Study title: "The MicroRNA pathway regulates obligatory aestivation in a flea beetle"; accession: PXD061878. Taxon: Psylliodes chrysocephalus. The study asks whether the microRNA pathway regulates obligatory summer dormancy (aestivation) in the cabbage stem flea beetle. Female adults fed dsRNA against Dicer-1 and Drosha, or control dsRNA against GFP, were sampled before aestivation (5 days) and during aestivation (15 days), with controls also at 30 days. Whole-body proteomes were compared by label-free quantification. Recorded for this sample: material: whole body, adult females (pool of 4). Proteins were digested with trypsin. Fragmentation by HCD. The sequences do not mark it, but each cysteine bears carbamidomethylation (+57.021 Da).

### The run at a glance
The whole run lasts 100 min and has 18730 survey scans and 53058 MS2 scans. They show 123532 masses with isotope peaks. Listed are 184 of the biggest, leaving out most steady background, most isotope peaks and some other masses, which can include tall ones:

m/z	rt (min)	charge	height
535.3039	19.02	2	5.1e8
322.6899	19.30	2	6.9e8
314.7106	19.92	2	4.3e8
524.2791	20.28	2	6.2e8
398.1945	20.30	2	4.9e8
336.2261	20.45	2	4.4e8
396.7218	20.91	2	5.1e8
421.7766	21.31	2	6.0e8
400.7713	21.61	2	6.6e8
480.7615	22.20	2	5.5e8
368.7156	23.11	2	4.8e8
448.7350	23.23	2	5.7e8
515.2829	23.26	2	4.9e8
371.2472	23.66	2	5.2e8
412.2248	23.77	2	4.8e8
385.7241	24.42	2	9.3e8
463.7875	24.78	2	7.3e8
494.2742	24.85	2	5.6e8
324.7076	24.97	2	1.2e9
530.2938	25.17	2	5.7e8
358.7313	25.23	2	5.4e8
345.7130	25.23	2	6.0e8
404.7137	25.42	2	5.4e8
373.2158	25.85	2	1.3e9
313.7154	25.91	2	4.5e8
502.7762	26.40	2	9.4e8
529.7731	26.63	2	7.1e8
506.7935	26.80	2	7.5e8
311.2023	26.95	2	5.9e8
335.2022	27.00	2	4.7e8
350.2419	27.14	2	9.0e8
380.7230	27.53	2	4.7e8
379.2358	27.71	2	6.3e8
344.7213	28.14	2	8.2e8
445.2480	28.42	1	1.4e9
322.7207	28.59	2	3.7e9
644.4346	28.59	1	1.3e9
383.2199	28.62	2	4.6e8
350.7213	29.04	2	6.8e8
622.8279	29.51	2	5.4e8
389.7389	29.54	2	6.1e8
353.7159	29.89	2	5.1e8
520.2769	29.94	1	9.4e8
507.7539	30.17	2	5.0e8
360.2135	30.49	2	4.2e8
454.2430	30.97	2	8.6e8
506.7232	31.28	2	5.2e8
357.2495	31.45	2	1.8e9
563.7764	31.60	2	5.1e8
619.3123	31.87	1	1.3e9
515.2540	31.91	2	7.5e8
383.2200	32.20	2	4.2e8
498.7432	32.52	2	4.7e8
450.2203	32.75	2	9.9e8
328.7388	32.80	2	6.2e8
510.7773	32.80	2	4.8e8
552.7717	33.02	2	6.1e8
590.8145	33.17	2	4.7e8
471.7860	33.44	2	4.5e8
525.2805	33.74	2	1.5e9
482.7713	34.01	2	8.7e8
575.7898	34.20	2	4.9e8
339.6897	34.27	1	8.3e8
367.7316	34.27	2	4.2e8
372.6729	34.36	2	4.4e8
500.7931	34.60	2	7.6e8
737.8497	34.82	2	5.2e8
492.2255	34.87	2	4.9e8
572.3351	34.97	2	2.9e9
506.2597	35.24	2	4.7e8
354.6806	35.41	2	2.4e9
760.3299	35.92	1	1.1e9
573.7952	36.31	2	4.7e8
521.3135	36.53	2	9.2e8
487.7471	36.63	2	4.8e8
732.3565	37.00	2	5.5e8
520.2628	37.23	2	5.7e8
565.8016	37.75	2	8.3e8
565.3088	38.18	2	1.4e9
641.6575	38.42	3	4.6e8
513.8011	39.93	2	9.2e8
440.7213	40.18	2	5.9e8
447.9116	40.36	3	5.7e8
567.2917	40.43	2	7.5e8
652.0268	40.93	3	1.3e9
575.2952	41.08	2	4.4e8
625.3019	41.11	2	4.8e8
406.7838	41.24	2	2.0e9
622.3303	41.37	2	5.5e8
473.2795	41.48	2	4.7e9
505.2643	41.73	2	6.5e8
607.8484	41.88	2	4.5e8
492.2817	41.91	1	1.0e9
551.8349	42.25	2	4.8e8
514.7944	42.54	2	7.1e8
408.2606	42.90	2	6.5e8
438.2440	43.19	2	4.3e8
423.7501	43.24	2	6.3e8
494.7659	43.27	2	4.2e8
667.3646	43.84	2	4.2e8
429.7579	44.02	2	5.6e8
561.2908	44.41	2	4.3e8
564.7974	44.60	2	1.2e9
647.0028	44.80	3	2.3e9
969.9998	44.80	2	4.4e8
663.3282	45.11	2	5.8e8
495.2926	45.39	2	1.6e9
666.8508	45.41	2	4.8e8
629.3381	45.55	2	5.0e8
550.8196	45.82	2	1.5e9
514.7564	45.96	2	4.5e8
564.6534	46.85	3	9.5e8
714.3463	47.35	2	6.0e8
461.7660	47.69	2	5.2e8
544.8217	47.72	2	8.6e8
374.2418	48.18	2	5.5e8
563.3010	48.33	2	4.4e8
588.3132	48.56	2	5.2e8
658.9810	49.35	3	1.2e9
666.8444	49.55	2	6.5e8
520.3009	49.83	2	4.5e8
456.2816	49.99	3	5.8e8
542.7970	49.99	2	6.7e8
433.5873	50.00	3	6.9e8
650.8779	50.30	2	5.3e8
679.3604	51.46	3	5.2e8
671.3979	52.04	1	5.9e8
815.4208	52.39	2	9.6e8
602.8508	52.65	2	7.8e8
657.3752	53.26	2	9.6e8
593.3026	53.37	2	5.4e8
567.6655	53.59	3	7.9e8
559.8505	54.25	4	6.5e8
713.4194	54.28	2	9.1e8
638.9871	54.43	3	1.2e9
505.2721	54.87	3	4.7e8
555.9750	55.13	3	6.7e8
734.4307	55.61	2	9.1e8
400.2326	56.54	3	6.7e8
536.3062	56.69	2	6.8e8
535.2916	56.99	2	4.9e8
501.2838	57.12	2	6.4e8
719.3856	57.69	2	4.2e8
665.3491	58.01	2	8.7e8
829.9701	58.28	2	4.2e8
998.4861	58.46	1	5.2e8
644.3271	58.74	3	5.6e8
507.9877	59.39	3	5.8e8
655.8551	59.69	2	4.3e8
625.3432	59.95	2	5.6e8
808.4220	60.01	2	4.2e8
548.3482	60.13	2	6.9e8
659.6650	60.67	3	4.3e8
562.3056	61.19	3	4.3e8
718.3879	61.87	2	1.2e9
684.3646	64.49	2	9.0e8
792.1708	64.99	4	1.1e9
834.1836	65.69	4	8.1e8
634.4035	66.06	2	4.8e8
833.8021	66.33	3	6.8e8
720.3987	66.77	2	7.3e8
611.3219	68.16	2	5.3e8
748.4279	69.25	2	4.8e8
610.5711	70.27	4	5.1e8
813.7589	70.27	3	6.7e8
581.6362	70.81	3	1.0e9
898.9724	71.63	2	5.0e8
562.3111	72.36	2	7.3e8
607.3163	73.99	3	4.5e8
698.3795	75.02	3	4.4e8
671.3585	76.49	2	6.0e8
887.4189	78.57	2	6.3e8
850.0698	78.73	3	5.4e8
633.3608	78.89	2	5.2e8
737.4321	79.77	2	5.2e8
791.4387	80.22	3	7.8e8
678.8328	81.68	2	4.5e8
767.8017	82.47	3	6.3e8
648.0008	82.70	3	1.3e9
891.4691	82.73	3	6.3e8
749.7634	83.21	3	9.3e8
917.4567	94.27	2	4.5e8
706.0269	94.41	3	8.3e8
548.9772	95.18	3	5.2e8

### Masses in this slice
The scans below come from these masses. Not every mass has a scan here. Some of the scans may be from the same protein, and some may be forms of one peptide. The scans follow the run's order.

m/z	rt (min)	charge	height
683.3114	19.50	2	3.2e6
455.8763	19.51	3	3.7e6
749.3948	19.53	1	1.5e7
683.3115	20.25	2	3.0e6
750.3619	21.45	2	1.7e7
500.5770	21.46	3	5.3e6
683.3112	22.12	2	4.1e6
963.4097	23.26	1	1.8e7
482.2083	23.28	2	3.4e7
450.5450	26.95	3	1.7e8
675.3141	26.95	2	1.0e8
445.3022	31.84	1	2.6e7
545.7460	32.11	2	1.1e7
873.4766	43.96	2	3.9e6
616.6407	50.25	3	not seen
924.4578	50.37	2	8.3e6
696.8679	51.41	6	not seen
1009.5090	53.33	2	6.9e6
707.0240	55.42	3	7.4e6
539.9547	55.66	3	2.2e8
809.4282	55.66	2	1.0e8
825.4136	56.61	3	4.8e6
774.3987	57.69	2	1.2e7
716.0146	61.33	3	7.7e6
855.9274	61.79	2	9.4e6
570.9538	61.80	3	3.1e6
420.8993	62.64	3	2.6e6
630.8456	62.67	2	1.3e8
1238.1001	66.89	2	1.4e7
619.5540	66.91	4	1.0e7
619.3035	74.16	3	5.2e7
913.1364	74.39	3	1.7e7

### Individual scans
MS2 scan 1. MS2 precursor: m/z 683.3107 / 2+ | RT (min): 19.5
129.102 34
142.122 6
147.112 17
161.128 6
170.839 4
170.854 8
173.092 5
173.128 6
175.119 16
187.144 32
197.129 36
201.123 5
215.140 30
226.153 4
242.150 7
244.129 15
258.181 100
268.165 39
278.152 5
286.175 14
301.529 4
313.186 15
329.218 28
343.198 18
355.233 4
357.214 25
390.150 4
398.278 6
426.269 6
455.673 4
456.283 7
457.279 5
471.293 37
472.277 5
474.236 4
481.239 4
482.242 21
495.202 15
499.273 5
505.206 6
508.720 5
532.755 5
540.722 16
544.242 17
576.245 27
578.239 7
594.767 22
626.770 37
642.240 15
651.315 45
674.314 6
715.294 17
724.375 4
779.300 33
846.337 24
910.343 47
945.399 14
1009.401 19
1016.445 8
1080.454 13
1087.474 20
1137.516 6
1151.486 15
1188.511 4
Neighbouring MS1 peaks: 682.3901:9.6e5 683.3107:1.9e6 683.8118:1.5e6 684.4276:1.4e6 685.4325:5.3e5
ID: ITAAVMHM[Oxidation]GCMK (confident)
Peak annotations:
258.181: a3
910.343: y7
651.315: prec-CH4SO++
268.165: b3-H2O
626.770: y11++
197.129: b2-H2O
129.102: y1-H2O
779.300: y6
187.144: a2
215.140: b2
329.218: a4
576.245: y10++
357.214: b4
846.337: y7-CH4SO
594.767: y11-CH4SO++
1009.401: y8
343.198: internal TAAV
544.242: y10-CH4SO++
147.112: y1
540.722: y9++
244.129: internal TAA
495.202: y4
1151.486: y10
642.240: y5
286.175: b3
1080.454: y9
1016.445: y9-CH4SO
242.150: internal AAV
456.283: b5
578.239: y5-CH4SO
674.314: prec-H2O++
505.206: y8++
173.092: internal TA
278.152: y2
390.150: y6++
724.375: b7
455.673: y7++

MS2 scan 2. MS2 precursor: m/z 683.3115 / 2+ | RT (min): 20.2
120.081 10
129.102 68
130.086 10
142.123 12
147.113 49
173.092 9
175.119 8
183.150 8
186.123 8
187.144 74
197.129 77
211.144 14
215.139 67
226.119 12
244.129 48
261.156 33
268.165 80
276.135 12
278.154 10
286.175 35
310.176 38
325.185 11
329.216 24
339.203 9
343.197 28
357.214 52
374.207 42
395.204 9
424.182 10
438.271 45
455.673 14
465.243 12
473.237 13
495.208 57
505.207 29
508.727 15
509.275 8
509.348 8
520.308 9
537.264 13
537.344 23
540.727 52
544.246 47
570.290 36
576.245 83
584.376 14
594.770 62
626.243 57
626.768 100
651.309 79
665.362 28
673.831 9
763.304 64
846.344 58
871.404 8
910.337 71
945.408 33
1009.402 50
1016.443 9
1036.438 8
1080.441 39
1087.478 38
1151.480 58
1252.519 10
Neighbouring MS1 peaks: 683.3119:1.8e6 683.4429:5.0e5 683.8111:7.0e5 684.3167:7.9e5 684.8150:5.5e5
Same precursor as scan 1. A modification may sit on another residue here, which would move the fragments between the two sites. The peaks in common include that scan's y7++, y8, y8++, y9, y9++, y10, y10++ and y11++.
ID: ITAAVM[Oxidation]HMGCMK (confident)
Peak annotations:
626.768: y11++
576.245: y10++
268.165: b3-H2O
651.309: prec-CH4SO++
197.129: b2-H2O
187.144: a2
910.337: y7
129.102: y1-H2O
215.139: b2
763.304: y6
594.770: y11-CH4SO++
1151.480: y10
846.344: y7-CH4SO
626.243: y5
495.208: y4
540.727: y9++
357.214: b4
1009.402: y8
147.113: y1
244.129: internal TAA
544.246: y10-CH4SO++
438.271: b5-H2O
1080.441: y9
1087.478: y10-CH4SO
286.175: b3
945.408: y8-CH4SO
505.207: y8++
343.197: internal TAAV
329.216: a4
508.727: y9-CH4SO++
455.673: y7++
226.119: internal TAA-H2O
130.086: y1-NH3
278.154: y2
1252.519: y11
1016.443: y9-CH4SO
173.092: internal TA
339.203: b4-H2O
871.404: b8

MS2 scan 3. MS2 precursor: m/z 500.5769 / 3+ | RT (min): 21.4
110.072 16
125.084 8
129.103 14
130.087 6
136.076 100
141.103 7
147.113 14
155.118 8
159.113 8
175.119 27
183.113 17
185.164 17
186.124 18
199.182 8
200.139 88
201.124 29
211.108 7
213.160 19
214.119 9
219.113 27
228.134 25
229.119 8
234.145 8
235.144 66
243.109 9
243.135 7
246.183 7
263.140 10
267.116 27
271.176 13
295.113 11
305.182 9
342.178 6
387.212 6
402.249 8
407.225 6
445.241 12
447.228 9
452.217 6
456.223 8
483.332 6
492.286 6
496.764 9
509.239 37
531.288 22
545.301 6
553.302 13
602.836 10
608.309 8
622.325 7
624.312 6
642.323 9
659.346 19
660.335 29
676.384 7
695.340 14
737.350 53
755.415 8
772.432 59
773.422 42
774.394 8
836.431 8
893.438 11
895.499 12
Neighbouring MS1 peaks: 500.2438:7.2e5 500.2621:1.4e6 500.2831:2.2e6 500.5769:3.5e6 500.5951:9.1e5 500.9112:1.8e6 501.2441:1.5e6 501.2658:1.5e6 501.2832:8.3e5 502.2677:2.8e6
ID: NVNQVSYSVGAM[Oxidation]SK (confident)
Peak annotations:
136.076: imm. Y
509.239: y5
228.134: internal VGA
186.124: a2
695.340: y7
129.103: y1-H2O
147.113: y1
445.241: y5-CH4SO
642.323: b6
214.119: b2
608.309: y6
234.145: y2
456.223: b4
624.312: b6-H2O
452.217: y4
342.178: internal VNQ
130.087: y1-NH3

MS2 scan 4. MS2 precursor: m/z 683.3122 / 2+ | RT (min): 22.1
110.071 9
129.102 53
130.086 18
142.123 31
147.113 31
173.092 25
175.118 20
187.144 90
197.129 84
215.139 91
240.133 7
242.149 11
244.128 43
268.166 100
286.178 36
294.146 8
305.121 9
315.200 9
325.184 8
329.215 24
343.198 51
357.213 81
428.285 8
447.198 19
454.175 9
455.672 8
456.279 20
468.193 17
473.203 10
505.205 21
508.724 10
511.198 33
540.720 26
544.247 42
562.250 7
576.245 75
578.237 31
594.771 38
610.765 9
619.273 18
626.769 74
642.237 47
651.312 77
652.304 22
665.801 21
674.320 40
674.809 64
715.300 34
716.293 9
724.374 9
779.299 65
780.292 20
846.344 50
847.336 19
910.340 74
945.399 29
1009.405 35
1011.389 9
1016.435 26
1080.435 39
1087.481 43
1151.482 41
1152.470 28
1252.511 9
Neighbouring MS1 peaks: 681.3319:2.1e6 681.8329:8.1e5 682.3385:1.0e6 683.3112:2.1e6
The same precursor as scan 2, but 2 min later. A modification may sit on another residue here, which would move the fragments between the two sites. Recurring here: scan 2's y8, y8++, y9, y9++, y10, y10++, y11 and y11++.
ID: ITAAVMHMGCM[Oxidation]K (confident)
Peak annotations:
268.166: b3-H2O
215.139: b2
187.144: a2
197.129: b2-H2O
357.213: b4
651.312: prec-CH4SO++
576.245: y10++
626.769: y11++
910.340: y7
779.299: y6
674.809: prec-NH3++
129.102: y1-H2O
343.198: internal TAAV
846.344: y7-CH4SO
642.237: y5
244.128: internal TAA
1087.481: y10-CH4SO
544.247: y10-CH4SO++
1151.482: y10
1080.435: y9
594.771: y11-CH4SO++
286.178: b3
1009.405: y8
715.300: y6-CH4SO
511.198: y4
147.113: y1
578.237: y5-CH4SO
540.720: y9++
173.092: internal TA
329.215: a4
505.205: y8++
456.279: b5
447.198: y4-CH4SO
130.086: y1-NH3
242.149: internal AAV
508.724: y9-CH4SO++
110.071: imm. H
724.374: b7
454.175: y3
1252.511: y11
455.672: y7++
294.146: y2
428.285: a5

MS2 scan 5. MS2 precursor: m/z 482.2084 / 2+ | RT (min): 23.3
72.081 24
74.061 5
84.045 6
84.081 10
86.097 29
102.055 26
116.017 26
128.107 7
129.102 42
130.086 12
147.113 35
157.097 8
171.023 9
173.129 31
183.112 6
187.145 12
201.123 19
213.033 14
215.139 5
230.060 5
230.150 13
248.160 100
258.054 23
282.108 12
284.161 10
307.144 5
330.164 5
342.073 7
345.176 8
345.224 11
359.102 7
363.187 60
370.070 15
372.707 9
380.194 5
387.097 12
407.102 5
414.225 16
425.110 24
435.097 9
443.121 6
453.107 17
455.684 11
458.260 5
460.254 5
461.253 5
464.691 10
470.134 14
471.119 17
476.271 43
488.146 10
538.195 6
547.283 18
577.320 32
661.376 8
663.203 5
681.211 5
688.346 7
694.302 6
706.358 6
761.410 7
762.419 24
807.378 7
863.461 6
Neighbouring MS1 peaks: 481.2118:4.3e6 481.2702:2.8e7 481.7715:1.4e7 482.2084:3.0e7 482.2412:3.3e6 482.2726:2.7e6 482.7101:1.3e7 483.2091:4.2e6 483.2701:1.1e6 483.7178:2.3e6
ID: CN[Ammonia-loss]ETLDTK (probable)
Peak annotations:
248.160: y2
363.187: y3
476.271: y4
129.102: y1-H2O
147.113: y1
577.320: y5
86.097: imm. L/I
102.055: imm. E
258.054: b2
471.119: b4-NH3
370.070: b3-NH3
470.134: b4-H2O
230.150: y2-H2O
130.086: y1-NH3
187.145: internal TL-CO
387.097: b3
488.146: b4
84.081: imm. K-NH3
345.176: y3-H2O
359.102: a3
688.346: y6-H2O
84.045: imm. E-H2O
706.358: y6
330.164: internal TLD
74.061: imm. T
458.260: y4-H2O
230.060: a2
215.139: internal TL

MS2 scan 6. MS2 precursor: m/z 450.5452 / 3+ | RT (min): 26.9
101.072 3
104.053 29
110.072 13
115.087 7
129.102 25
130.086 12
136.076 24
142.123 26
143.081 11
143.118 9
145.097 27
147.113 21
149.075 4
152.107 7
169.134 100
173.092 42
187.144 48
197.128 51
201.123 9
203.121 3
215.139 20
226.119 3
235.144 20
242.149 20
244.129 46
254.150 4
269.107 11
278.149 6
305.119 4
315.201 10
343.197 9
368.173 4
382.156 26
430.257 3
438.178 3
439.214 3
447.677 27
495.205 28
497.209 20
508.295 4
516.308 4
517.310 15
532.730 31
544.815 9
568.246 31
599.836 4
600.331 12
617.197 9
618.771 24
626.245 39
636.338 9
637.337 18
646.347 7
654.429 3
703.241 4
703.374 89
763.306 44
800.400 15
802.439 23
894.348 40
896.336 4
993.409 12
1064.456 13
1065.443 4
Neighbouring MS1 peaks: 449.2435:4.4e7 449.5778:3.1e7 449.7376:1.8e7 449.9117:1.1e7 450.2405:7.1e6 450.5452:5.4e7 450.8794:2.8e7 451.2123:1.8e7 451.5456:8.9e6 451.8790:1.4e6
Relative to scan 1, this peptide measures about 15.99 Da lighter. The peaks in common include scan 1's b2, y1, y2 and y4. Shifted by that mass, divided by the ion's charge: scan 1's y5 to 626.245, y6 to 763.306, y6++ to 382.156, y7 to 894.348, y7++ to 447.677.
ID: ITAAVMHMGCMK (confident)
Peak annotations:
197.128: b2-H2O
187.144: a2
244.129: internal TAA
763.306: y6
173.092: internal TA
894.348: y7
626.245: y5
532.730: y9++
568.246: y10++
104.053: imm. M
495.205: y4
447.677: y7++
145.097: internal TA-CO
382.156: y6++
129.102: y1-H2O
618.771: y11++
147.113: y1
497.209: y8++
242.149: internal AAV
215.139: b2
110.072: imm. H
1064.456: y9
993.409: y8
130.086: y1-NH3
269.107: internal MH
143.081: internal AA
343.197: internal TAAV
115.087: internal AA-CO
278.149: y2
368.173: internal VMH
439.214: internal AVMH
438.178: y3
226.119: internal TAA-H2O

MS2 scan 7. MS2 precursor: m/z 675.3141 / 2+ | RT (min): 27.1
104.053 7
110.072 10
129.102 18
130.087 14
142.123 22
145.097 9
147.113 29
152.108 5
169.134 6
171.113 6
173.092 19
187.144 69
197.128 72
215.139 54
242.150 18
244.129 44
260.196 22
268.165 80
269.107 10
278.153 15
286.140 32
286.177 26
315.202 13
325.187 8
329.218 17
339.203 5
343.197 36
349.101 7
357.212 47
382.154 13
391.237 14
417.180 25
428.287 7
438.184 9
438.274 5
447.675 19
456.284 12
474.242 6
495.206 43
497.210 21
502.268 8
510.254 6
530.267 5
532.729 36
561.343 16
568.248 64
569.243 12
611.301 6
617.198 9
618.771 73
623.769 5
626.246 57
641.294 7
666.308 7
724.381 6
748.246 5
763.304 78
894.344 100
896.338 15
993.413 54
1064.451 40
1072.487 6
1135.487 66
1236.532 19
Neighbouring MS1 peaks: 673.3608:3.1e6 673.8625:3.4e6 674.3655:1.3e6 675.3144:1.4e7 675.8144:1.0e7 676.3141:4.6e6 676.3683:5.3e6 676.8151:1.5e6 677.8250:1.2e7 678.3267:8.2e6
Same neutral mass as scan 6, in a different charge state and at about the same time. Shared peaks include that scan's y7, y7++, y8, y8++, y9, y9++, y10++ and y11++.
ID: ITAAVMHMGCMK (confident)
Peak annotations:
894.344: y7
268.165: b3-H2O
763.304: y6
618.771: y11++
197.128: b2-H2O
187.144: a2
1135.487: y10
568.248: y10++
626.246: y5
215.139: b2
993.413: y8
357.212: b4
244.129: internal TAA
495.206: y4
1064.451: y9
343.197: internal TAAV
532.729: y9++
147.113: y1
286.177: b3
497.210: y8++
1236.532: y11
173.092: internal TA
447.675: y7++
242.150: internal AAV
129.102: y1-H2O
329.218: a4
278.153: y2
130.087: y1-NH3
382.154: y6++
456.284: b5
269.107: internal MH
110.072: imm. H
145.097: internal TA-CO
438.184: y3
666.308: prec-H2O++
428.287: a5
104.053: imm. M
349.101: internal MGC
171.113: internal AV
724.381: b7
438.274: b5-H2O
339.203: b4-H2O

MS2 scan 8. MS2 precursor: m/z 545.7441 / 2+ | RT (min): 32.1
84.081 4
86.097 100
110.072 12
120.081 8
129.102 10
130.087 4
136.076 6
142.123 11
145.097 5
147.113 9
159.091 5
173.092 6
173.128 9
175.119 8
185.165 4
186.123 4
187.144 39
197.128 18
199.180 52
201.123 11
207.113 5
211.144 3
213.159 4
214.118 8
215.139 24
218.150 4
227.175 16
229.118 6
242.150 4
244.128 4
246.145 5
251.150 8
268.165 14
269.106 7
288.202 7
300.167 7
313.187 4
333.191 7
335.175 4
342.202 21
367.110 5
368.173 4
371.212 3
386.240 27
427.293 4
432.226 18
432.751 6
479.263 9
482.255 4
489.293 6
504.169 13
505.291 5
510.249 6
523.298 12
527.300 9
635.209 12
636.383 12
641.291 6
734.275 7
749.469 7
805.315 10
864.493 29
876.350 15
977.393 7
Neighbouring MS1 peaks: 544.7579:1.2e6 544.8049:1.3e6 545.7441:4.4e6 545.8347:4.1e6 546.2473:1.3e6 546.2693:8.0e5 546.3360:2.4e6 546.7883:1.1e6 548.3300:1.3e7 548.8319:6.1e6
Relative to scan 7, this peptide measures about 259.14 Da lighter. The peaks in common include scan 7's b2. Moved by the same mass: scan 7's y5 to 367.110 (y3 here), y6 to 504.169 (y4 here), y7 to 635.209 (y5 here), y8 to 734.275 (y6 here), y9 to 805.315 (y7 here).
ID: ITAAVMHMGC (confident)
Peak annotations:
86.097: imm. L/I
187.144: a2
215.139: b2
197.128: b2-H2O
876.350: y8
268.165: b3-H2O
504.169: y4
110.072: imm. H
635.209: y5
805.315: y7
734.275: y6
977.393: y9
367.110: y3
244.128: internal TAA
242.150: internal AAV
368.173: internal VMH

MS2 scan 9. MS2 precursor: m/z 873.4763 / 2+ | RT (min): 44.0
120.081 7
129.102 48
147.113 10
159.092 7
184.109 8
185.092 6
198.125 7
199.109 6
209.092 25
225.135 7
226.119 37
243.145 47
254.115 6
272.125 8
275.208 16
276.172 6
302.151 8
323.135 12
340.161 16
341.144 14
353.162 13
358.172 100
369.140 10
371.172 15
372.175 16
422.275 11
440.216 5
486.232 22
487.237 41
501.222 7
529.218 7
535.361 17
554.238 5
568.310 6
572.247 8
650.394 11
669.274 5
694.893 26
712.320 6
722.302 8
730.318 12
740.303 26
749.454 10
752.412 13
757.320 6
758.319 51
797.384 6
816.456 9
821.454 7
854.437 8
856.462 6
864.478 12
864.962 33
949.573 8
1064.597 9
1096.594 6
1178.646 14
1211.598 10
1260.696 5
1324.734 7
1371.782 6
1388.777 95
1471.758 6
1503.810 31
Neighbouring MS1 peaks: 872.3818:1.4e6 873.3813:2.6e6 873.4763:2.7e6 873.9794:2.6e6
ID: NKDPLNDTVVDLFKK (confident)
Peak annotations:
358.172: b3
1388.777: y12
129.102: y1-H2O
243.145: b2
226.119: b2-NH3
864.962: prec-NH3++
1503.810: y13
694.893: y12++
535.361: y4
275.208: y2
340.161: b3-H2O
341.144: b3-NH3
1178.646: y10
752.412: y13++
864.478: prec-H2O++
650.394: y5
422.275: y3
147.113: y1
1211.598: b11
749.454: y6
1064.597: y9
816.456: y14++
949.573: y8
120.081: imm. F
225.135: b2-H2O
797.384: b7
1471.758: b13
568.310: b5
276.172: internal FK
440.216: internal DPLN

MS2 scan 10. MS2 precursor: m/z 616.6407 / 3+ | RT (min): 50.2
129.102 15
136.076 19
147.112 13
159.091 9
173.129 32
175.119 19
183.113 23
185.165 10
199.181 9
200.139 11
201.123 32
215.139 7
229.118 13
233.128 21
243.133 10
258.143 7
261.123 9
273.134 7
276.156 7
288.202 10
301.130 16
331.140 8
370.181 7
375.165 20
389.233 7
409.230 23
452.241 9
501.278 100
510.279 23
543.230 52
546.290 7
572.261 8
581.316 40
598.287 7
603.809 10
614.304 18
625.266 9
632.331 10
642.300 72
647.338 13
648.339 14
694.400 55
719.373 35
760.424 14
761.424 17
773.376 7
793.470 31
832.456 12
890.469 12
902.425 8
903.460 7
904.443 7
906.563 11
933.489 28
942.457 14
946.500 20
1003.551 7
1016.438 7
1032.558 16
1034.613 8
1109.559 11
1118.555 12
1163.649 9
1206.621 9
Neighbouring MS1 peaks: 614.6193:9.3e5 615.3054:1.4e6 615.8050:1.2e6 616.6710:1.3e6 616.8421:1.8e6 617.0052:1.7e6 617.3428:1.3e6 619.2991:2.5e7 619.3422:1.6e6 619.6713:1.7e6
ID: HYAGNVPYNISGWLEK (confident)
Peak annotations:
642.300: b6
543.230: b5
719.373: y6
375.165: internal PYN
946.500: y8
136.076: imm. Y
614.304: a6
301.130: b2
129.102: y1-H2O
147.112: y1
832.456: y7
1109.559: y9
632.331: y5
603.809: y10++
1206.621: y10
159.091: imm. W
625.266: b6-NH3
331.140: internal SGW
902.425: b8
546.290: y9-H2O++
273.134: a2
276.156: y2
389.233: y3
258.143: y2-H2O
370.181: b7++

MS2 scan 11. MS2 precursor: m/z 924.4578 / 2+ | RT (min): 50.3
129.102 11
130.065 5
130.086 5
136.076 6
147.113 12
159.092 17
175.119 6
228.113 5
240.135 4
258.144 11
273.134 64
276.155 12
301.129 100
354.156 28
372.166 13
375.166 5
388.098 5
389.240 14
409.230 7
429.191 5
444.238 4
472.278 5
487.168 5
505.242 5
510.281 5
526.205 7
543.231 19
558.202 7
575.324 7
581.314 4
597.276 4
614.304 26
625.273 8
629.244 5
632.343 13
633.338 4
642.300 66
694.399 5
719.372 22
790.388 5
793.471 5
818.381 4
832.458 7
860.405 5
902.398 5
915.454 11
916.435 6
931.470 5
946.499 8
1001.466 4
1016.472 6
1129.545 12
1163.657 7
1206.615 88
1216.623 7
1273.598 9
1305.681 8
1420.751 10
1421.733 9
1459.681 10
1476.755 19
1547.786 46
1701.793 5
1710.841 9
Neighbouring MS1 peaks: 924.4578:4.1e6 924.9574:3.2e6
Same neutral mass as scan 10, at another charge and at about the same time. Shared peaks include scan 10's y1, y2, y3, y5, y6, y7, y8 and y10.
ID: HYAGNVPYNISGWLEK (confident)
Peak annotations:
301.129: b2
1206.615: y10
642.300: b6
273.134: a2
1547.786: y14
354.156: b3-H2O
614.304: a6
719.372: y6
543.231: b5
1476.755: y13
159.092: imm. W
389.240: y3
632.343: y5
372.166: b3
147.113: y1
276.155: y2
1129.545: b10
258.144: y2-H2O
915.454: prec-H2O++
129.102: y1-H2O
1459.681: b13
1273.598: b12
1710.841: y15
1305.681: y11
625.273: b6-NH3
946.499: y8
526.205: b5-NH3
832.458: y7
575.324: y4
136.076: imm. Y
130.086: y1-NH3
375.166: internal PYN
1701.793: b15
429.191: b4

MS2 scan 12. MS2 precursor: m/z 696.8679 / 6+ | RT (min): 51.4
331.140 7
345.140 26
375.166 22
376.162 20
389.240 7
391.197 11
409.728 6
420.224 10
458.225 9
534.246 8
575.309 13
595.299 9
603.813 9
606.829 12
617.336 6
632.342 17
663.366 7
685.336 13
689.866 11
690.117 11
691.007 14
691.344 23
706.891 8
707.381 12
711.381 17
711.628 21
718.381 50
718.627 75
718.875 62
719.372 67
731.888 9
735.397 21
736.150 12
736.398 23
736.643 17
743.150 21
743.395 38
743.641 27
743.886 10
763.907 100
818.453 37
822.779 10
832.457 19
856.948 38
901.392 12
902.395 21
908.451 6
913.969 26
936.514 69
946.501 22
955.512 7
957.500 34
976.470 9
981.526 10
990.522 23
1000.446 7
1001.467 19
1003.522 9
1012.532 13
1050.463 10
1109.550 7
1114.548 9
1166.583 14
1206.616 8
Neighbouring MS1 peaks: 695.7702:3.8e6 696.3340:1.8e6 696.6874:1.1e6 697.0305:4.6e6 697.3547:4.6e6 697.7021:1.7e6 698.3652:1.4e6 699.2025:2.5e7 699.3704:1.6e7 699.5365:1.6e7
ID: SPNFQKPKPPKPGQVAAHFTLGHYAGNVPYNISGWLEK selected as M+1 (probable)
Peak annotations:
719.372: y6
957.500: b27+++
990.522: b28+++
375.166: internal PYN
946.501: y8
832.457: y7
632.342: y5
685.336: b6-NH3
391.197: internal YNI
603.813: y10++
595.299: y10-NH3++
1206.616: y10
1109.550: y9
389.240: y3
331.140: internal SGW

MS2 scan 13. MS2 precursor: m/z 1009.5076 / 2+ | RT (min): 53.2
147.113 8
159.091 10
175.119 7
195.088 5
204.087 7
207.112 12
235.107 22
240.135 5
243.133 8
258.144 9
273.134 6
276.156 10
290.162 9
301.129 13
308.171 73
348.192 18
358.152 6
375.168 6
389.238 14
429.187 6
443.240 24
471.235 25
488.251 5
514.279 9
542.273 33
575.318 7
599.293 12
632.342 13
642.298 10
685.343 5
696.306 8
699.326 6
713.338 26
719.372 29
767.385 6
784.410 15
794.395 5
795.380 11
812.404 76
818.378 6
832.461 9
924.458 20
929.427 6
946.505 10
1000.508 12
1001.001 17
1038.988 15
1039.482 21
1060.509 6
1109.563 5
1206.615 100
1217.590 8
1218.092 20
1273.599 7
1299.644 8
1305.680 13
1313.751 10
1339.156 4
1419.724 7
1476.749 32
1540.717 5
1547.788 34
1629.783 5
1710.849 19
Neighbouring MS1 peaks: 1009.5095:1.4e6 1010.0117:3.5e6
Against scan 11, this peptide measures about 170.10 Da heavier. The peaks in common include that scan's y6, y7, y8, y10, y11, y13, y14 and y15. Shifted by that mass: scan 11's b2 to 471.235 (b4 here), b3 to 542.273 (b5 here), b4 to 599.293 (b6 here), b5 to 713.338 (b7 here), b6 to 812.404 (b8 here).
ID: LGHYAGNVPYNISGWLEK (confident)
Peak annotations:
1206.615: y10
812.404: b8
308.171: b3
1547.788: y14
542.273: b5
1476.749: y13
719.372: y6
713.338: b7
471.235: b4
443.240: a4
235.107: internal YA
924.458: y16++
1710.849: y15
1001.001: prec-NH3++
784.410: a8
389.238: y3
301.129: internal HY
632.342: y5
1305.680: y11
207.112: internal YA-CO
599.293: b6
1000.508: prec-H2O++
795.380: b8-NH3
276.156: y2
946.505: y8
159.091: imm. W
832.461: y7
514.279: a5
258.144: y2-H2O
290.162: b3-H2O
696.306: b7-NH3
1299.644: b12
147.113: y1
243.133: internal LE
1419.724: y12
575.318: y4
429.187: internal GHYA
273.134: internal HY-CO
358.152: internal GHY
375.168: internal PYN
794.395: b8-H2O
488.251: internal PYNI
1109.563: y9
1629.783: b15
685.343: a7
195.088: internal GH

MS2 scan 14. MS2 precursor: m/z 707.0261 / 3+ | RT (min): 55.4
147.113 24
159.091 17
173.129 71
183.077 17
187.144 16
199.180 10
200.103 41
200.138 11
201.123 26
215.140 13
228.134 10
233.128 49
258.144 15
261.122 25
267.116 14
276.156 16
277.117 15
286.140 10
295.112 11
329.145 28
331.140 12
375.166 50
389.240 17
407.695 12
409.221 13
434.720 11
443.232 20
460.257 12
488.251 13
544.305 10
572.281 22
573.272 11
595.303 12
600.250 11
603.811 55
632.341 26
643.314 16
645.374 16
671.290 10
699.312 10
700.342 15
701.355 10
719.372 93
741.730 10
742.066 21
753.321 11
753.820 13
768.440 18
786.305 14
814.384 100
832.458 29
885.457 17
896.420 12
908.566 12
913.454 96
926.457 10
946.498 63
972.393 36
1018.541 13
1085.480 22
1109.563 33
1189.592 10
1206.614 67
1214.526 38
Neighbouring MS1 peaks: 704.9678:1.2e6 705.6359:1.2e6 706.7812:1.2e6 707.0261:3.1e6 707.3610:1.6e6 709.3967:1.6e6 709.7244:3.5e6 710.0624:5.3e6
Relative to scan 13, the neutral mass is about 101.06 Da heavier. Recurring here: scan 13's y2, y3, y5, y6, y7, y8, y9 and y10. Moved by the same mass: that scan's b3 to 409.221 (b4 here), b4 to 572.281 (b5 here), b5 to 643.314 (b6 here), b6 to 700.342 (b7 here), b7 to 814.384 (b8 here).
ID: TLGHYAGNVPYNISGWLEK (confident)
Peak annotations:
814.384: b8
913.454: b9
719.372: y6
173.129: internal IS-CO
1206.614: y10
946.498: y8
603.811: y10++
375.166: internal PYN
233.128: internal PY-CO
1109.563: y9
832.458: y7
632.341: y5
201.123: internal IS
261.122: internal PY
147.113: y1
572.281: b5
885.457: a9
159.091: imm. W
389.240: y3
187.144: a2
276.156: y2
643.314: b6
258.144: y2-H2O
700.342: b7
409.221: b4
488.251: internal PYNI
215.140: b2
896.420: b9-NH3
407.695: b8++
331.140: internal SGW
595.303: y10-NH3++
200.138: internal NI-CO
1189.592: y10-NH3
701.355: prec-NH3+++
228.134: internal NI

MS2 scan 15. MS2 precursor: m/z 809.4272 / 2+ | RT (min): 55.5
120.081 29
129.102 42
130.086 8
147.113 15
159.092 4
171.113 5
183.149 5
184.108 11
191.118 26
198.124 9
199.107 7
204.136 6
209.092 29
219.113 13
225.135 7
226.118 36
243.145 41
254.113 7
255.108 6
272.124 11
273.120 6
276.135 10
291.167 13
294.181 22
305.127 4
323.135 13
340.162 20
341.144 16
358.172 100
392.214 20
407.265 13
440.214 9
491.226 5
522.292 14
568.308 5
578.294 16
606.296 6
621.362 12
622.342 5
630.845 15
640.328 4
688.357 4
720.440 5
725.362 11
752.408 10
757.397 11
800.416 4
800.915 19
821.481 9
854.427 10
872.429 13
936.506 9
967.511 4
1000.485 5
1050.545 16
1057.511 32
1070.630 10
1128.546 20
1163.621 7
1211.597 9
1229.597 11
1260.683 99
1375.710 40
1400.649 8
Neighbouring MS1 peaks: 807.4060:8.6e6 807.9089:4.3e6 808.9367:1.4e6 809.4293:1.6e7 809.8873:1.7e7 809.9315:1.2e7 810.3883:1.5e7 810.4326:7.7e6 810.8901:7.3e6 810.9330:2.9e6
Compared with scan 9, this peptide measures about 128.10 Da lighter. Shared peaks include scan 9's b2, b3, b5, b11 and y1. Shifted by that mass: scan 9's y3 to 294.181 (y2 here), y4 to 407.265 (y3 here), y5 to 522.292 (y4 here), y6 to 621.362 (y5 here), y8 to 821.481 (y7 here).
ID: NKDPLNDTVVDLFK (confident)
Peak annotations:
358.172: b3
1260.683: y11
129.102: y1-H2O
243.145: b2
1375.710: y12
226.118: b2-NH3
120.081: imm. F
294.181: y2
340.162: b3-H2O
800.915: prec-NH3++
1050.545: y9
341.144: b3-NH3
147.113: y1
630.845: y11++
522.292: y4
407.265: y3
621.362: y5
752.408: y13++
936.506: y8
821.481: y7
1211.597: b11
440.214: internal DPLN
130.086: y1-NH3
225.135: b2-H2O
1163.621: y10
606.296: b11++
568.308: b5
688.357: y12++
640.328: internal PLNDTV
800.416: prec-H2O++
Likely also present: AFGNTAGQFFWTSGK, charge 2, m/z 809.89; its peaks: y2 204.136, b2 219.113, b3 276.135, y3 291.167, y4 392.214, b5 491.226, y5 578.294, y6 725.362, y7 872.429, y8 1000.485, y9 1057.511, y10 1128.546, y11 1229.597

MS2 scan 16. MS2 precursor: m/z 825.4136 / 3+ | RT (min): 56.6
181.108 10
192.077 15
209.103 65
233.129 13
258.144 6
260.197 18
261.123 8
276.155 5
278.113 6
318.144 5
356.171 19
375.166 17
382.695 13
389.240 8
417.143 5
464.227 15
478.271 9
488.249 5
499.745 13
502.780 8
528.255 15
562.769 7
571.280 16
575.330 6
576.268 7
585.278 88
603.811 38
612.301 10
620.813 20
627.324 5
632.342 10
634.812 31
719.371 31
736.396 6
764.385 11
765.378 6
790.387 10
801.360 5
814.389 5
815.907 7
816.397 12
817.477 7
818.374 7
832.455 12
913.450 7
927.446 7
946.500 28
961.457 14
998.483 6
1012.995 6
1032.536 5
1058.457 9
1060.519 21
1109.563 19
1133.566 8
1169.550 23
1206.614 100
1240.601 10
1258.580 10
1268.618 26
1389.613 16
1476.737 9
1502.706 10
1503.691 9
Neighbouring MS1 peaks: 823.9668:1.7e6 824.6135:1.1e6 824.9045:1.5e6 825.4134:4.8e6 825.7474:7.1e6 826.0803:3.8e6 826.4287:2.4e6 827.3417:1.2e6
Relative to scan 14, the neutral mass is about 355.16 Da heavier. Recurring here: that scan's y3, y5, y6, y7, y8, y9, y10 and y10++. Shifted by that mass, divided by the ion's charge: scan 14's b4 to 764.385 (b7 here), b5 to 927.446 (b8 here), b6 to 998.483 (b9 here), b8 to 1169.550 (b11 here), b8++ to 585.278 (b11++ here).
ID: AHFTLGHYAGNVPYNISGWLEK (confident)
Peak annotations:
1206.614: y10
585.278: b11++
209.103: b2
603.811: y10++
634.812: b12++
719.371: y6
946.500: y8
1268.618: b12
1169.550: b11
356.171: b3
1109.563: y9
375.166: internal PYN
528.255: b10++
464.227: b8++
233.129: internal PY-CO
499.745: b9++
382.695: b7++
832.455: y7
764.385: b7
181.108: a2
632.342: y5
1476.737: y13
261.123: internal PY
389.240: y3
1133.566: y20++
576.268: b11-H2O++
927.446: b8
258.144: y2-H2O
278.113: internal YN
998.483: b9
488.249: internal PYNI
627.324: b6
276.155: y2

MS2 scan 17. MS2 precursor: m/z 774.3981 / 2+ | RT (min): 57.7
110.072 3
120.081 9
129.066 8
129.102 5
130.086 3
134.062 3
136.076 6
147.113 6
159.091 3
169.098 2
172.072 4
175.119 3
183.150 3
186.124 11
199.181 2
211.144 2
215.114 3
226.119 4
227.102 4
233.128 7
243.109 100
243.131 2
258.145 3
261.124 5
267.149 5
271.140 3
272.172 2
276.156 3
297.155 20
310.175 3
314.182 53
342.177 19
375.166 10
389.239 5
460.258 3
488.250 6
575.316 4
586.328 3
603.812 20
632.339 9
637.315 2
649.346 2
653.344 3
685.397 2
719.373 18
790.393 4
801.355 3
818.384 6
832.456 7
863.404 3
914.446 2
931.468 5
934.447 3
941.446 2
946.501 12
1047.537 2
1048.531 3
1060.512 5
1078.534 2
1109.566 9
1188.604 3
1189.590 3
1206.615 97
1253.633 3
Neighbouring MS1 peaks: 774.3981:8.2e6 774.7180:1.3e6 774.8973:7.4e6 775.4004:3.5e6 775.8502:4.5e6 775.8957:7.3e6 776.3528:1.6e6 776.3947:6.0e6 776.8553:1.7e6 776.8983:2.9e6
Relative to scan 10, this peptide measures about 300.12 Da lighter. Shared peaks include that scan's y3, y5, y6, y7, y8, y9, y10 and y10++. Shifted by that mass: that scan's b5 to 243.109 (b3 here), b6 to 342.177 (b4 here).
ID: AGNVPYNISGWLEK (confident)
Peak annotations:
243.109: b3
1206.615: y10
314.182: a4
603.812: y10++
342.177: b4
719.373: y6
946.501: y8
375.166: internal PYN
632.339: y5
1109.566: y9
129.066: b2
832.456: y7
233.128: internal PY-CO
147.113: y1
488.250: internal PYNI
136.076: imm. Y
389.239: y3
129.102: y1-H2O
261.124: internal PY
575.316: y4
172.072: internal GN
159.091: imm. W
276.156: y2
258.145: y2-H2O
130.086: y1-NH3
215.114: a3
1189.590: y10-NH3
271.140: internal GNV
1188.604: y10-H2O
653.344: y11++

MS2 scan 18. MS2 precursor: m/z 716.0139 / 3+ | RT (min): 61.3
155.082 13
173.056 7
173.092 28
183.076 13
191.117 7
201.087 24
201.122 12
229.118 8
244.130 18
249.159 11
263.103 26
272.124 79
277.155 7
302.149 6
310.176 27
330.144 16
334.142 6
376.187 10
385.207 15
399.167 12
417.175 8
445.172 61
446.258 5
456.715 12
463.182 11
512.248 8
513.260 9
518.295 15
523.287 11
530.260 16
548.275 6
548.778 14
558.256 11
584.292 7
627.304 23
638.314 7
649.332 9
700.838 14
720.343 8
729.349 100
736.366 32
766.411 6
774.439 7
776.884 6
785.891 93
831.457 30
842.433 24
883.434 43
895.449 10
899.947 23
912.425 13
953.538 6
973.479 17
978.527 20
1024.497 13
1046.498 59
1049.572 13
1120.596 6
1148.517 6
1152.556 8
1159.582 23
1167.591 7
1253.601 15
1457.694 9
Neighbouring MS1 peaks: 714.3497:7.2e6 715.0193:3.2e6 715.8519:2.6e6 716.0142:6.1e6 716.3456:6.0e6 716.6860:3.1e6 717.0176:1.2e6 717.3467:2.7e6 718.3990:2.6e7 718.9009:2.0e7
ID: EAFDILGFTQEEKDNVYK (confident)
Peak annotations:
729.349: y12++
785.891: y13++
445.172: b4-H2O
173.092: a2
310.176: y2
263.103: internal FD
201.087: b2
842.433: y14++
899.947: y15++
627.304: y10++
244.130: internal KD
973.479: y16++
330.144: b3-H2O
1253.601: y10
700.838: y11++
183.076: b2-H2O
1024.497: y8
201.122: internal DI-CO
558.256: b5-H2O
463.182: b4
523.287: y4
376.187: internal FDI
895.449: y7
1457.694: y12
720.343: y12-H2O++
1152.556: y9
229.118: internal DI
638.314: y5
766.411: y6
776.884: y13-H2O++
334.142: internal AFD

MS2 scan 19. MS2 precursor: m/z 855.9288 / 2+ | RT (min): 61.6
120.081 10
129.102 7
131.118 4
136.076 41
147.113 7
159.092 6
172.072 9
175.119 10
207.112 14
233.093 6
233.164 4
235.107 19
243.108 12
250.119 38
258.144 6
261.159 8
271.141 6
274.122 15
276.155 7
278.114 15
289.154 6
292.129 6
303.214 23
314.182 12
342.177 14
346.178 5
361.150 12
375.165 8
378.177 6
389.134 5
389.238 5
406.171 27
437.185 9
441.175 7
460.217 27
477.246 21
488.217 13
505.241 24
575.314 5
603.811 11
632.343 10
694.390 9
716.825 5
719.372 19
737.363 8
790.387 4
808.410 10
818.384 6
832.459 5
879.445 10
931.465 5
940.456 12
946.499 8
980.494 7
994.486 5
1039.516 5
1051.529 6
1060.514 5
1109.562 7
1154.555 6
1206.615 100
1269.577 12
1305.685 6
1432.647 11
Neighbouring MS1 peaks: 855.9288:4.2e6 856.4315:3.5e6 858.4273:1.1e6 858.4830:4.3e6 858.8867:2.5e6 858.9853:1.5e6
Compared with scan 10, the neutral mass is about 137.06 Da lighter. Recurring here: that scan's y3, y5, y6, y7, y8, y9, y10 and y10++. Shifted by that mass: scan 10's b5 to 406.171 (b4 here), b6 to 505.241 (b5 here).
ID: YAGNVPYNISGWLEK (confident)
Peak annotations:
1206.615: y10
136.076: imm. Y
250.119: internal YN-CO
406.171: b4
505.241: b5
477.246: a5
235.107: b2
719.372: y6
274.122: b3-H2O
278.114: internal YN
207.112: a2
342.177: internal AGNV
488.217: b5-NH3
243.108: internal AGN
603.811: y10++
632.343: y5
172.072: internal GN
946.499: y8
375.165: internal PYN
129.102: y1-H2O
1109.562: y9
276.155: y2
147.113: y1
292.129: b3
159.092: imm. W
271.141: internal GNV
1305.685: y11
378.177: a4
258.144: y2-H2O
575.314: y4
832.459: y7
389.238: y3

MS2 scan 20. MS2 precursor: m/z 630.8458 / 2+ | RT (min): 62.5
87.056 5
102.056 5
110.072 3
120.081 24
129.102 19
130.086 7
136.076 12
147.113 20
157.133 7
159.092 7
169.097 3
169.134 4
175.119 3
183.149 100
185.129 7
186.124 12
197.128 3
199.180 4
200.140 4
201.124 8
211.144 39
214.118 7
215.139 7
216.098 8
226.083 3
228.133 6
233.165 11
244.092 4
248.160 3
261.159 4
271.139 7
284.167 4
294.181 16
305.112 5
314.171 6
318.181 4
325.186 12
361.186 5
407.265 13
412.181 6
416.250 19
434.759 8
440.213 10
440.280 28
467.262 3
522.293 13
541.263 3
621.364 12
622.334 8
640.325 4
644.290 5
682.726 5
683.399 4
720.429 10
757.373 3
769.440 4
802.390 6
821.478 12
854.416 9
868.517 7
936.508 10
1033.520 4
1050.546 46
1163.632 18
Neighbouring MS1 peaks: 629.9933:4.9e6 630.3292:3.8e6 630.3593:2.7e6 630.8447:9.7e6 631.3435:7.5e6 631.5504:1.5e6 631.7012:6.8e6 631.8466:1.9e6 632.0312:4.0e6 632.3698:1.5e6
Against scan 15, this peptide measures about 357.16 Da lighter. The peaks in common include that scan's y2, y3, y4, y5, y7, y8, y9 and y10. Moved by the same mass: scan 15's b5 to 211.144 (b2 here).
ID: PLNDTVVDLFK (confident)
Peak annotations:
183.149: a2
1050.546: y9
211.144: b2
120.081: imm. F
147.113: y1
129.102: y1-H2O
1163.632: y10
294.181: y2
407.265: y3
522.293: y4
325.186: b3
821.478: y7
621.364: y5
233.165: internal LF-CO
440.213: b4
936.508: y8
720.429: y6
201.124: internal TV
622.334: prec-NH3++
130.086: y1-NH3
228.133: internal LN
314.171: internal VVD
87.056: imm. N
1033.520: y9-NH3
640.325: b6
261.159: internal LF
200.140: internal LN-CO
541.263: b5

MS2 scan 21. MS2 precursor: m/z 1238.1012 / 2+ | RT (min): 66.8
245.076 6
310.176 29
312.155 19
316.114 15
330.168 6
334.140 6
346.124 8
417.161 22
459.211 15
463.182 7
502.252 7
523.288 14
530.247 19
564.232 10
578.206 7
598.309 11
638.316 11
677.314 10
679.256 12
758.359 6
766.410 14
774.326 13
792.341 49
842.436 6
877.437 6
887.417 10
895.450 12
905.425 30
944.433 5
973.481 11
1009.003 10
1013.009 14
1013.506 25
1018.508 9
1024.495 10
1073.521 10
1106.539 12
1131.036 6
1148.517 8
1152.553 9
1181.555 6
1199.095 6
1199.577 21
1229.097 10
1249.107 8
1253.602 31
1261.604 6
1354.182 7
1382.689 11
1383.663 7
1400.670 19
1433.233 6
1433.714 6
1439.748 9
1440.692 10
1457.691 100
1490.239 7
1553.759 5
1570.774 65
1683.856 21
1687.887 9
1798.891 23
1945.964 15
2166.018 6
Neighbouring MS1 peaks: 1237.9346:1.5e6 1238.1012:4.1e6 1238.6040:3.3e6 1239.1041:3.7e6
ID: ITDEAFDILGFTQEEKDNVYK (possible) or LTDEAFDILGFTQEEKDNVYK (possible)
Peak annotations, assuming the first:
1457.691: y12
1570.774: y13
792.341: b7
1253.602: y10
905.425: b8
310.176: y2
1798.891: y15
417.161: internal TDEA
1683.856: y14
1400.670: y11
312.155: b3-H2O
530.247: b5
316.114: internal DEA
1945.964: y16
459.211: b4
523.288: y4
766.410: y6
774.326: b7-H2O
895.450: y7
973.481: y16++
638.316: y5
1024.495: y8
677.314: b6
887.417: b8-H2O
1009.003: y17++
1073.521: y18++
1229.097: prec-H2O++
1152.553: y9
1018.508: b9
346.124: internal TDE
502.252: a5
463.182: internal DEAF
1181.555: y20++
334.140: internal AFD
877.437: y7-H2O
245.076: internal DE
1131.036: y19++
2166.018: b19
330.168: b3
842.436: y14++
1553.759: y13-NH3

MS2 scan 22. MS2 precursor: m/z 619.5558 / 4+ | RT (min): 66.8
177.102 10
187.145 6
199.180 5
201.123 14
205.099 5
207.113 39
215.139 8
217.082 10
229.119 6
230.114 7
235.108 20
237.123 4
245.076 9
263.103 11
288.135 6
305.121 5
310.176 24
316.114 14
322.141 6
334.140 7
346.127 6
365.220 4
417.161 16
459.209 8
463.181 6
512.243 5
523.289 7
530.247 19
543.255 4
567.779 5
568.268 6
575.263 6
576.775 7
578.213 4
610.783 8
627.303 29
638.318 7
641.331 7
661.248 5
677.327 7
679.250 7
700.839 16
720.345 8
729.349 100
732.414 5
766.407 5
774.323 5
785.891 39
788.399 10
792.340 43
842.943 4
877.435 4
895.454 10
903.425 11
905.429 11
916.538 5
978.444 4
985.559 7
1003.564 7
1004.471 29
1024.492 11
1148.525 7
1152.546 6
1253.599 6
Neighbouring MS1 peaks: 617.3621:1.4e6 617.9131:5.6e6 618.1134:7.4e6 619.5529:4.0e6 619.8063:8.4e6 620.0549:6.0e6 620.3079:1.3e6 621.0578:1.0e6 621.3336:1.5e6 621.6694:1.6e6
ID: ITDEAFDILGFTQEEKDNVYK (possible) or LTDEAFDILGFTQEEKDNVYK (possible)
Peak annotations, assuming the first:
729.349: y12++
792.340: b7
785.891: y13++
627.303: y10++
310.176: y2
235.108: internal FD-CO
530.247: b5
700.839: y11++
417.161: internal TDEA
201.123: internal DI-CO
316.114: internal DEA
1024.492: y8
905.429: b8
263.103: internal FD
217.082: internal TD
895.454: y7
177.102: internal GF-CO
245.076: internal DE
215.139: b2
459.209: b4
720.345: y12-H2O++
230.114: internal TQ
523.289: y4
576.775: y9++
334.140: internal AFD
638.318: y5
568.268: y9-NH3++
1253.599: y10
1152.546: y9
229.119: internal DI
346.127: internal TDE
463.181: internal DEAF
187.145: a2
205.099: internal GF
774.323: b7-H2O
766.407: y6
567.779: y9-H2O++
877.435: y7-H2O

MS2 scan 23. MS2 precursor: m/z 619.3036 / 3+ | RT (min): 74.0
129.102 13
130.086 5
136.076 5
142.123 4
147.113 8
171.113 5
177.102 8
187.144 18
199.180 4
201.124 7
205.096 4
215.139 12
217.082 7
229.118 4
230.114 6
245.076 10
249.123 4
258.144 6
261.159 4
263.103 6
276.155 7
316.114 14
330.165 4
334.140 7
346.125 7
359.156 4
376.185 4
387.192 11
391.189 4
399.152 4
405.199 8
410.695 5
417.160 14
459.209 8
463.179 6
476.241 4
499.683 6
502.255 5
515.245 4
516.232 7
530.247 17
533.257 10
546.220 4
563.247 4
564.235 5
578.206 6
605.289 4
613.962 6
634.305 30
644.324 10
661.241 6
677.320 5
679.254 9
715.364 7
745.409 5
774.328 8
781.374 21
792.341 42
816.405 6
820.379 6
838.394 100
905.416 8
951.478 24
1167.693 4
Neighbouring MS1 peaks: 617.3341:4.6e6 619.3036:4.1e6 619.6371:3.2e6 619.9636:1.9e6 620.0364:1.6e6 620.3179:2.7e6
ID: ITDEAFDILGFTQEEK (possible) or LTDEAFDILGFTQEEK (possible)
Peak annotations, assuming the first:
838.394: y7
792.341: b7
634.305: y5
951.478: y8
781.374: y6
187.144: a2
530.247: b5
417.160: internal TDEA
316.114: internal DEA
129.102: y1-H2O
215.139: b2
387.192: y3-H2O
533.257: y4
245.076: internal DE
147.113: y1
405.199: y3
177.102: internal GF-CO
774.328: b7-H2O
459.209: b4
201.124: internal DI-CO
334.140: internal AFD
516.232: y4-NH3
276.155: y2
346.125: internal TDE
217.082: internal TD
820.379: y7-H2O
258.144: y2-H2O
463.179: internal DEAF
263.103: internal FD
230.114: internal TQ
171.113: internal LG
130.086: y1-NH3
677.320: b6
410.695: y7-H2O++
229.118: internal DI
359.156: internal TQE
515.245: y4-H2O
391.189: y6++
476.241: y8++
376.185: internal FDI
330.165: b3
205.096: internal GF
249.123: internal FT

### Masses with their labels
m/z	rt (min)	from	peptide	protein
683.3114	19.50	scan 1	ITAAVMHM[Oxidation]GCMK	Myosin heavy chain, muscle (A0A9P0CBR1)
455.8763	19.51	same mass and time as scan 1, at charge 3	ITAAVMHM[Oxidation]GCMK	Myosin heavy chain, muscle (A0A9P0CBR1)
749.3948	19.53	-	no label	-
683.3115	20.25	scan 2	ITAAVM[Oxidation]HMGCMK	Myosin heavy chain, muscle (A0A9P0CBR1)
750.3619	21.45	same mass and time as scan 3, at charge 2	NVNQVSYSVGAM[Oxidation]SK	Myosin heavy chain, muscle (A0A9P0CBR1)
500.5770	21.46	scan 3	NVNQVSYSVGAM[Oxidation]SK	Myosin heavy chain, muscle (A0A9P0CBR1)
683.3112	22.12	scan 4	ITAAVMHMGCM[Oxidation]K	Myosin heavy chain, muscle (A0A9P0CBR1)
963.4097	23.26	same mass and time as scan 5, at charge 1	CN[Ammonia-loss]ETLDTK	Myosin heavy chain, muscle (A0A9P0CBR1)
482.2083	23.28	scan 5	CN[Ammonia-loss]ETLDTK	Myosin heavy chain, muscle (A0A9P0CBR1)
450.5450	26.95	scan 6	ITAAVMHMGCMK	Myosin heavy chain, muscle (A0A9P0CBR1)
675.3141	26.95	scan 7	ITAAVMHMGCMK	Myosin heavy chain, muscle (A0A9P0CBR1)
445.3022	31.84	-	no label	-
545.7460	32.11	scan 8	ITAAVMHMGC	Myosin heavy chain, muscle (A0A9P0CBR1)
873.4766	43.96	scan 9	NKDPLNDTVVDLFKK	Myosin heavy chain, muscle (A0A9P0CBR1)
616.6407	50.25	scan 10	HYAGNVPYNISGWLEK	Myosin heavy chain, muscle (A0A9P0CBR1)
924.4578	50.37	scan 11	HYAGNVPYNISGWLEK	Myosin heavy chain, muscle (A0A9P0CBR1)
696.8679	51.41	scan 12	SPNFQKPKPPKPGQVAAHFTLGHYAGNVPYNISGWLEK selected as M+1	Myosin heavy chain, muscle (A0A9P0CBR1)
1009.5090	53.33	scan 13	LGHYAGNVPYNISGWLEK	Myosin heavy chain, muscle (A0A9P0CBR1)
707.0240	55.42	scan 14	TLGHYAGNVPYNISGWLEK	Myosin heavy chain, muscle (A0A9P0CBR1)
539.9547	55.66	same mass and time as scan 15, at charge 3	NKDPLNDTVVDLFK	Myosin heavy chain, muscle (A0A9P0CBR1)
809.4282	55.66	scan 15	NKDPLNDTVVDLFK	Myosin heavy chain, muscle (A0A9P0CBR1)
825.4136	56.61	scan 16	AHFTLGHYAGNVPYNISGWLEK	Myosin heavy chain, muscle (A0A9P0CBR1)
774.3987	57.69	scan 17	AGNVPYNISGWLEK	Myosin heavy chain, muscle (A0A9P0CBR1)
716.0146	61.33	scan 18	EAFDILGFTQEEKDNVYK	Myosin heavy chain, muscle (A0A9P0CBR1)
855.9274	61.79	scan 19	YAGNVPYNISGWLEK	Myosin heavy chain, muscle (A0A9P0CBR1)
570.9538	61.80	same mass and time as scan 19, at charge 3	YAGNVPYNISGWLEK	Myosin heavy chain, muscle (A0A9P0CBR1)
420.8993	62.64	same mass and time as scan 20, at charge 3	PLNDTVVDLFK	Myosin heavy chain, muscle (A0A9P0CBR1)
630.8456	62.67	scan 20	PLNDTVVDLFK	Myosin heavy chain, muscle (A0A9P0CBR1)
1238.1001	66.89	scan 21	ITDEAFDILGFTQEEKDNVYK (I or L uncertain)	Myosin heavy chain, muscle (A0A9P0CBR1)
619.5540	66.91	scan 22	ITDEAFDILGFTQEEKDNVYK (I or L uncertain)	Myosin heavy chain, muscle (A0A9P0CBR1)
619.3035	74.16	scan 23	ITDEAFDILGFTQEEK (I or L uncertain)	Myosin heavy chain, muscle (A0A9P0CBR1)
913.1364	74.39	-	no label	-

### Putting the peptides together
- Scans 1, 2, 3, 4, 5, 6, 7, 8, 9, 10, 11, 12, 13, 14, 15, 16, 17, 18, 19, 20, 21, 22 and 23: 17 peptides of Myosin heavy chain, muscle (PSYICH_LOCUS1747, A0A9P0CBR1). These scans cover residues 330-362, 415-428, 442-449 and 559-611 of its 1962 residues.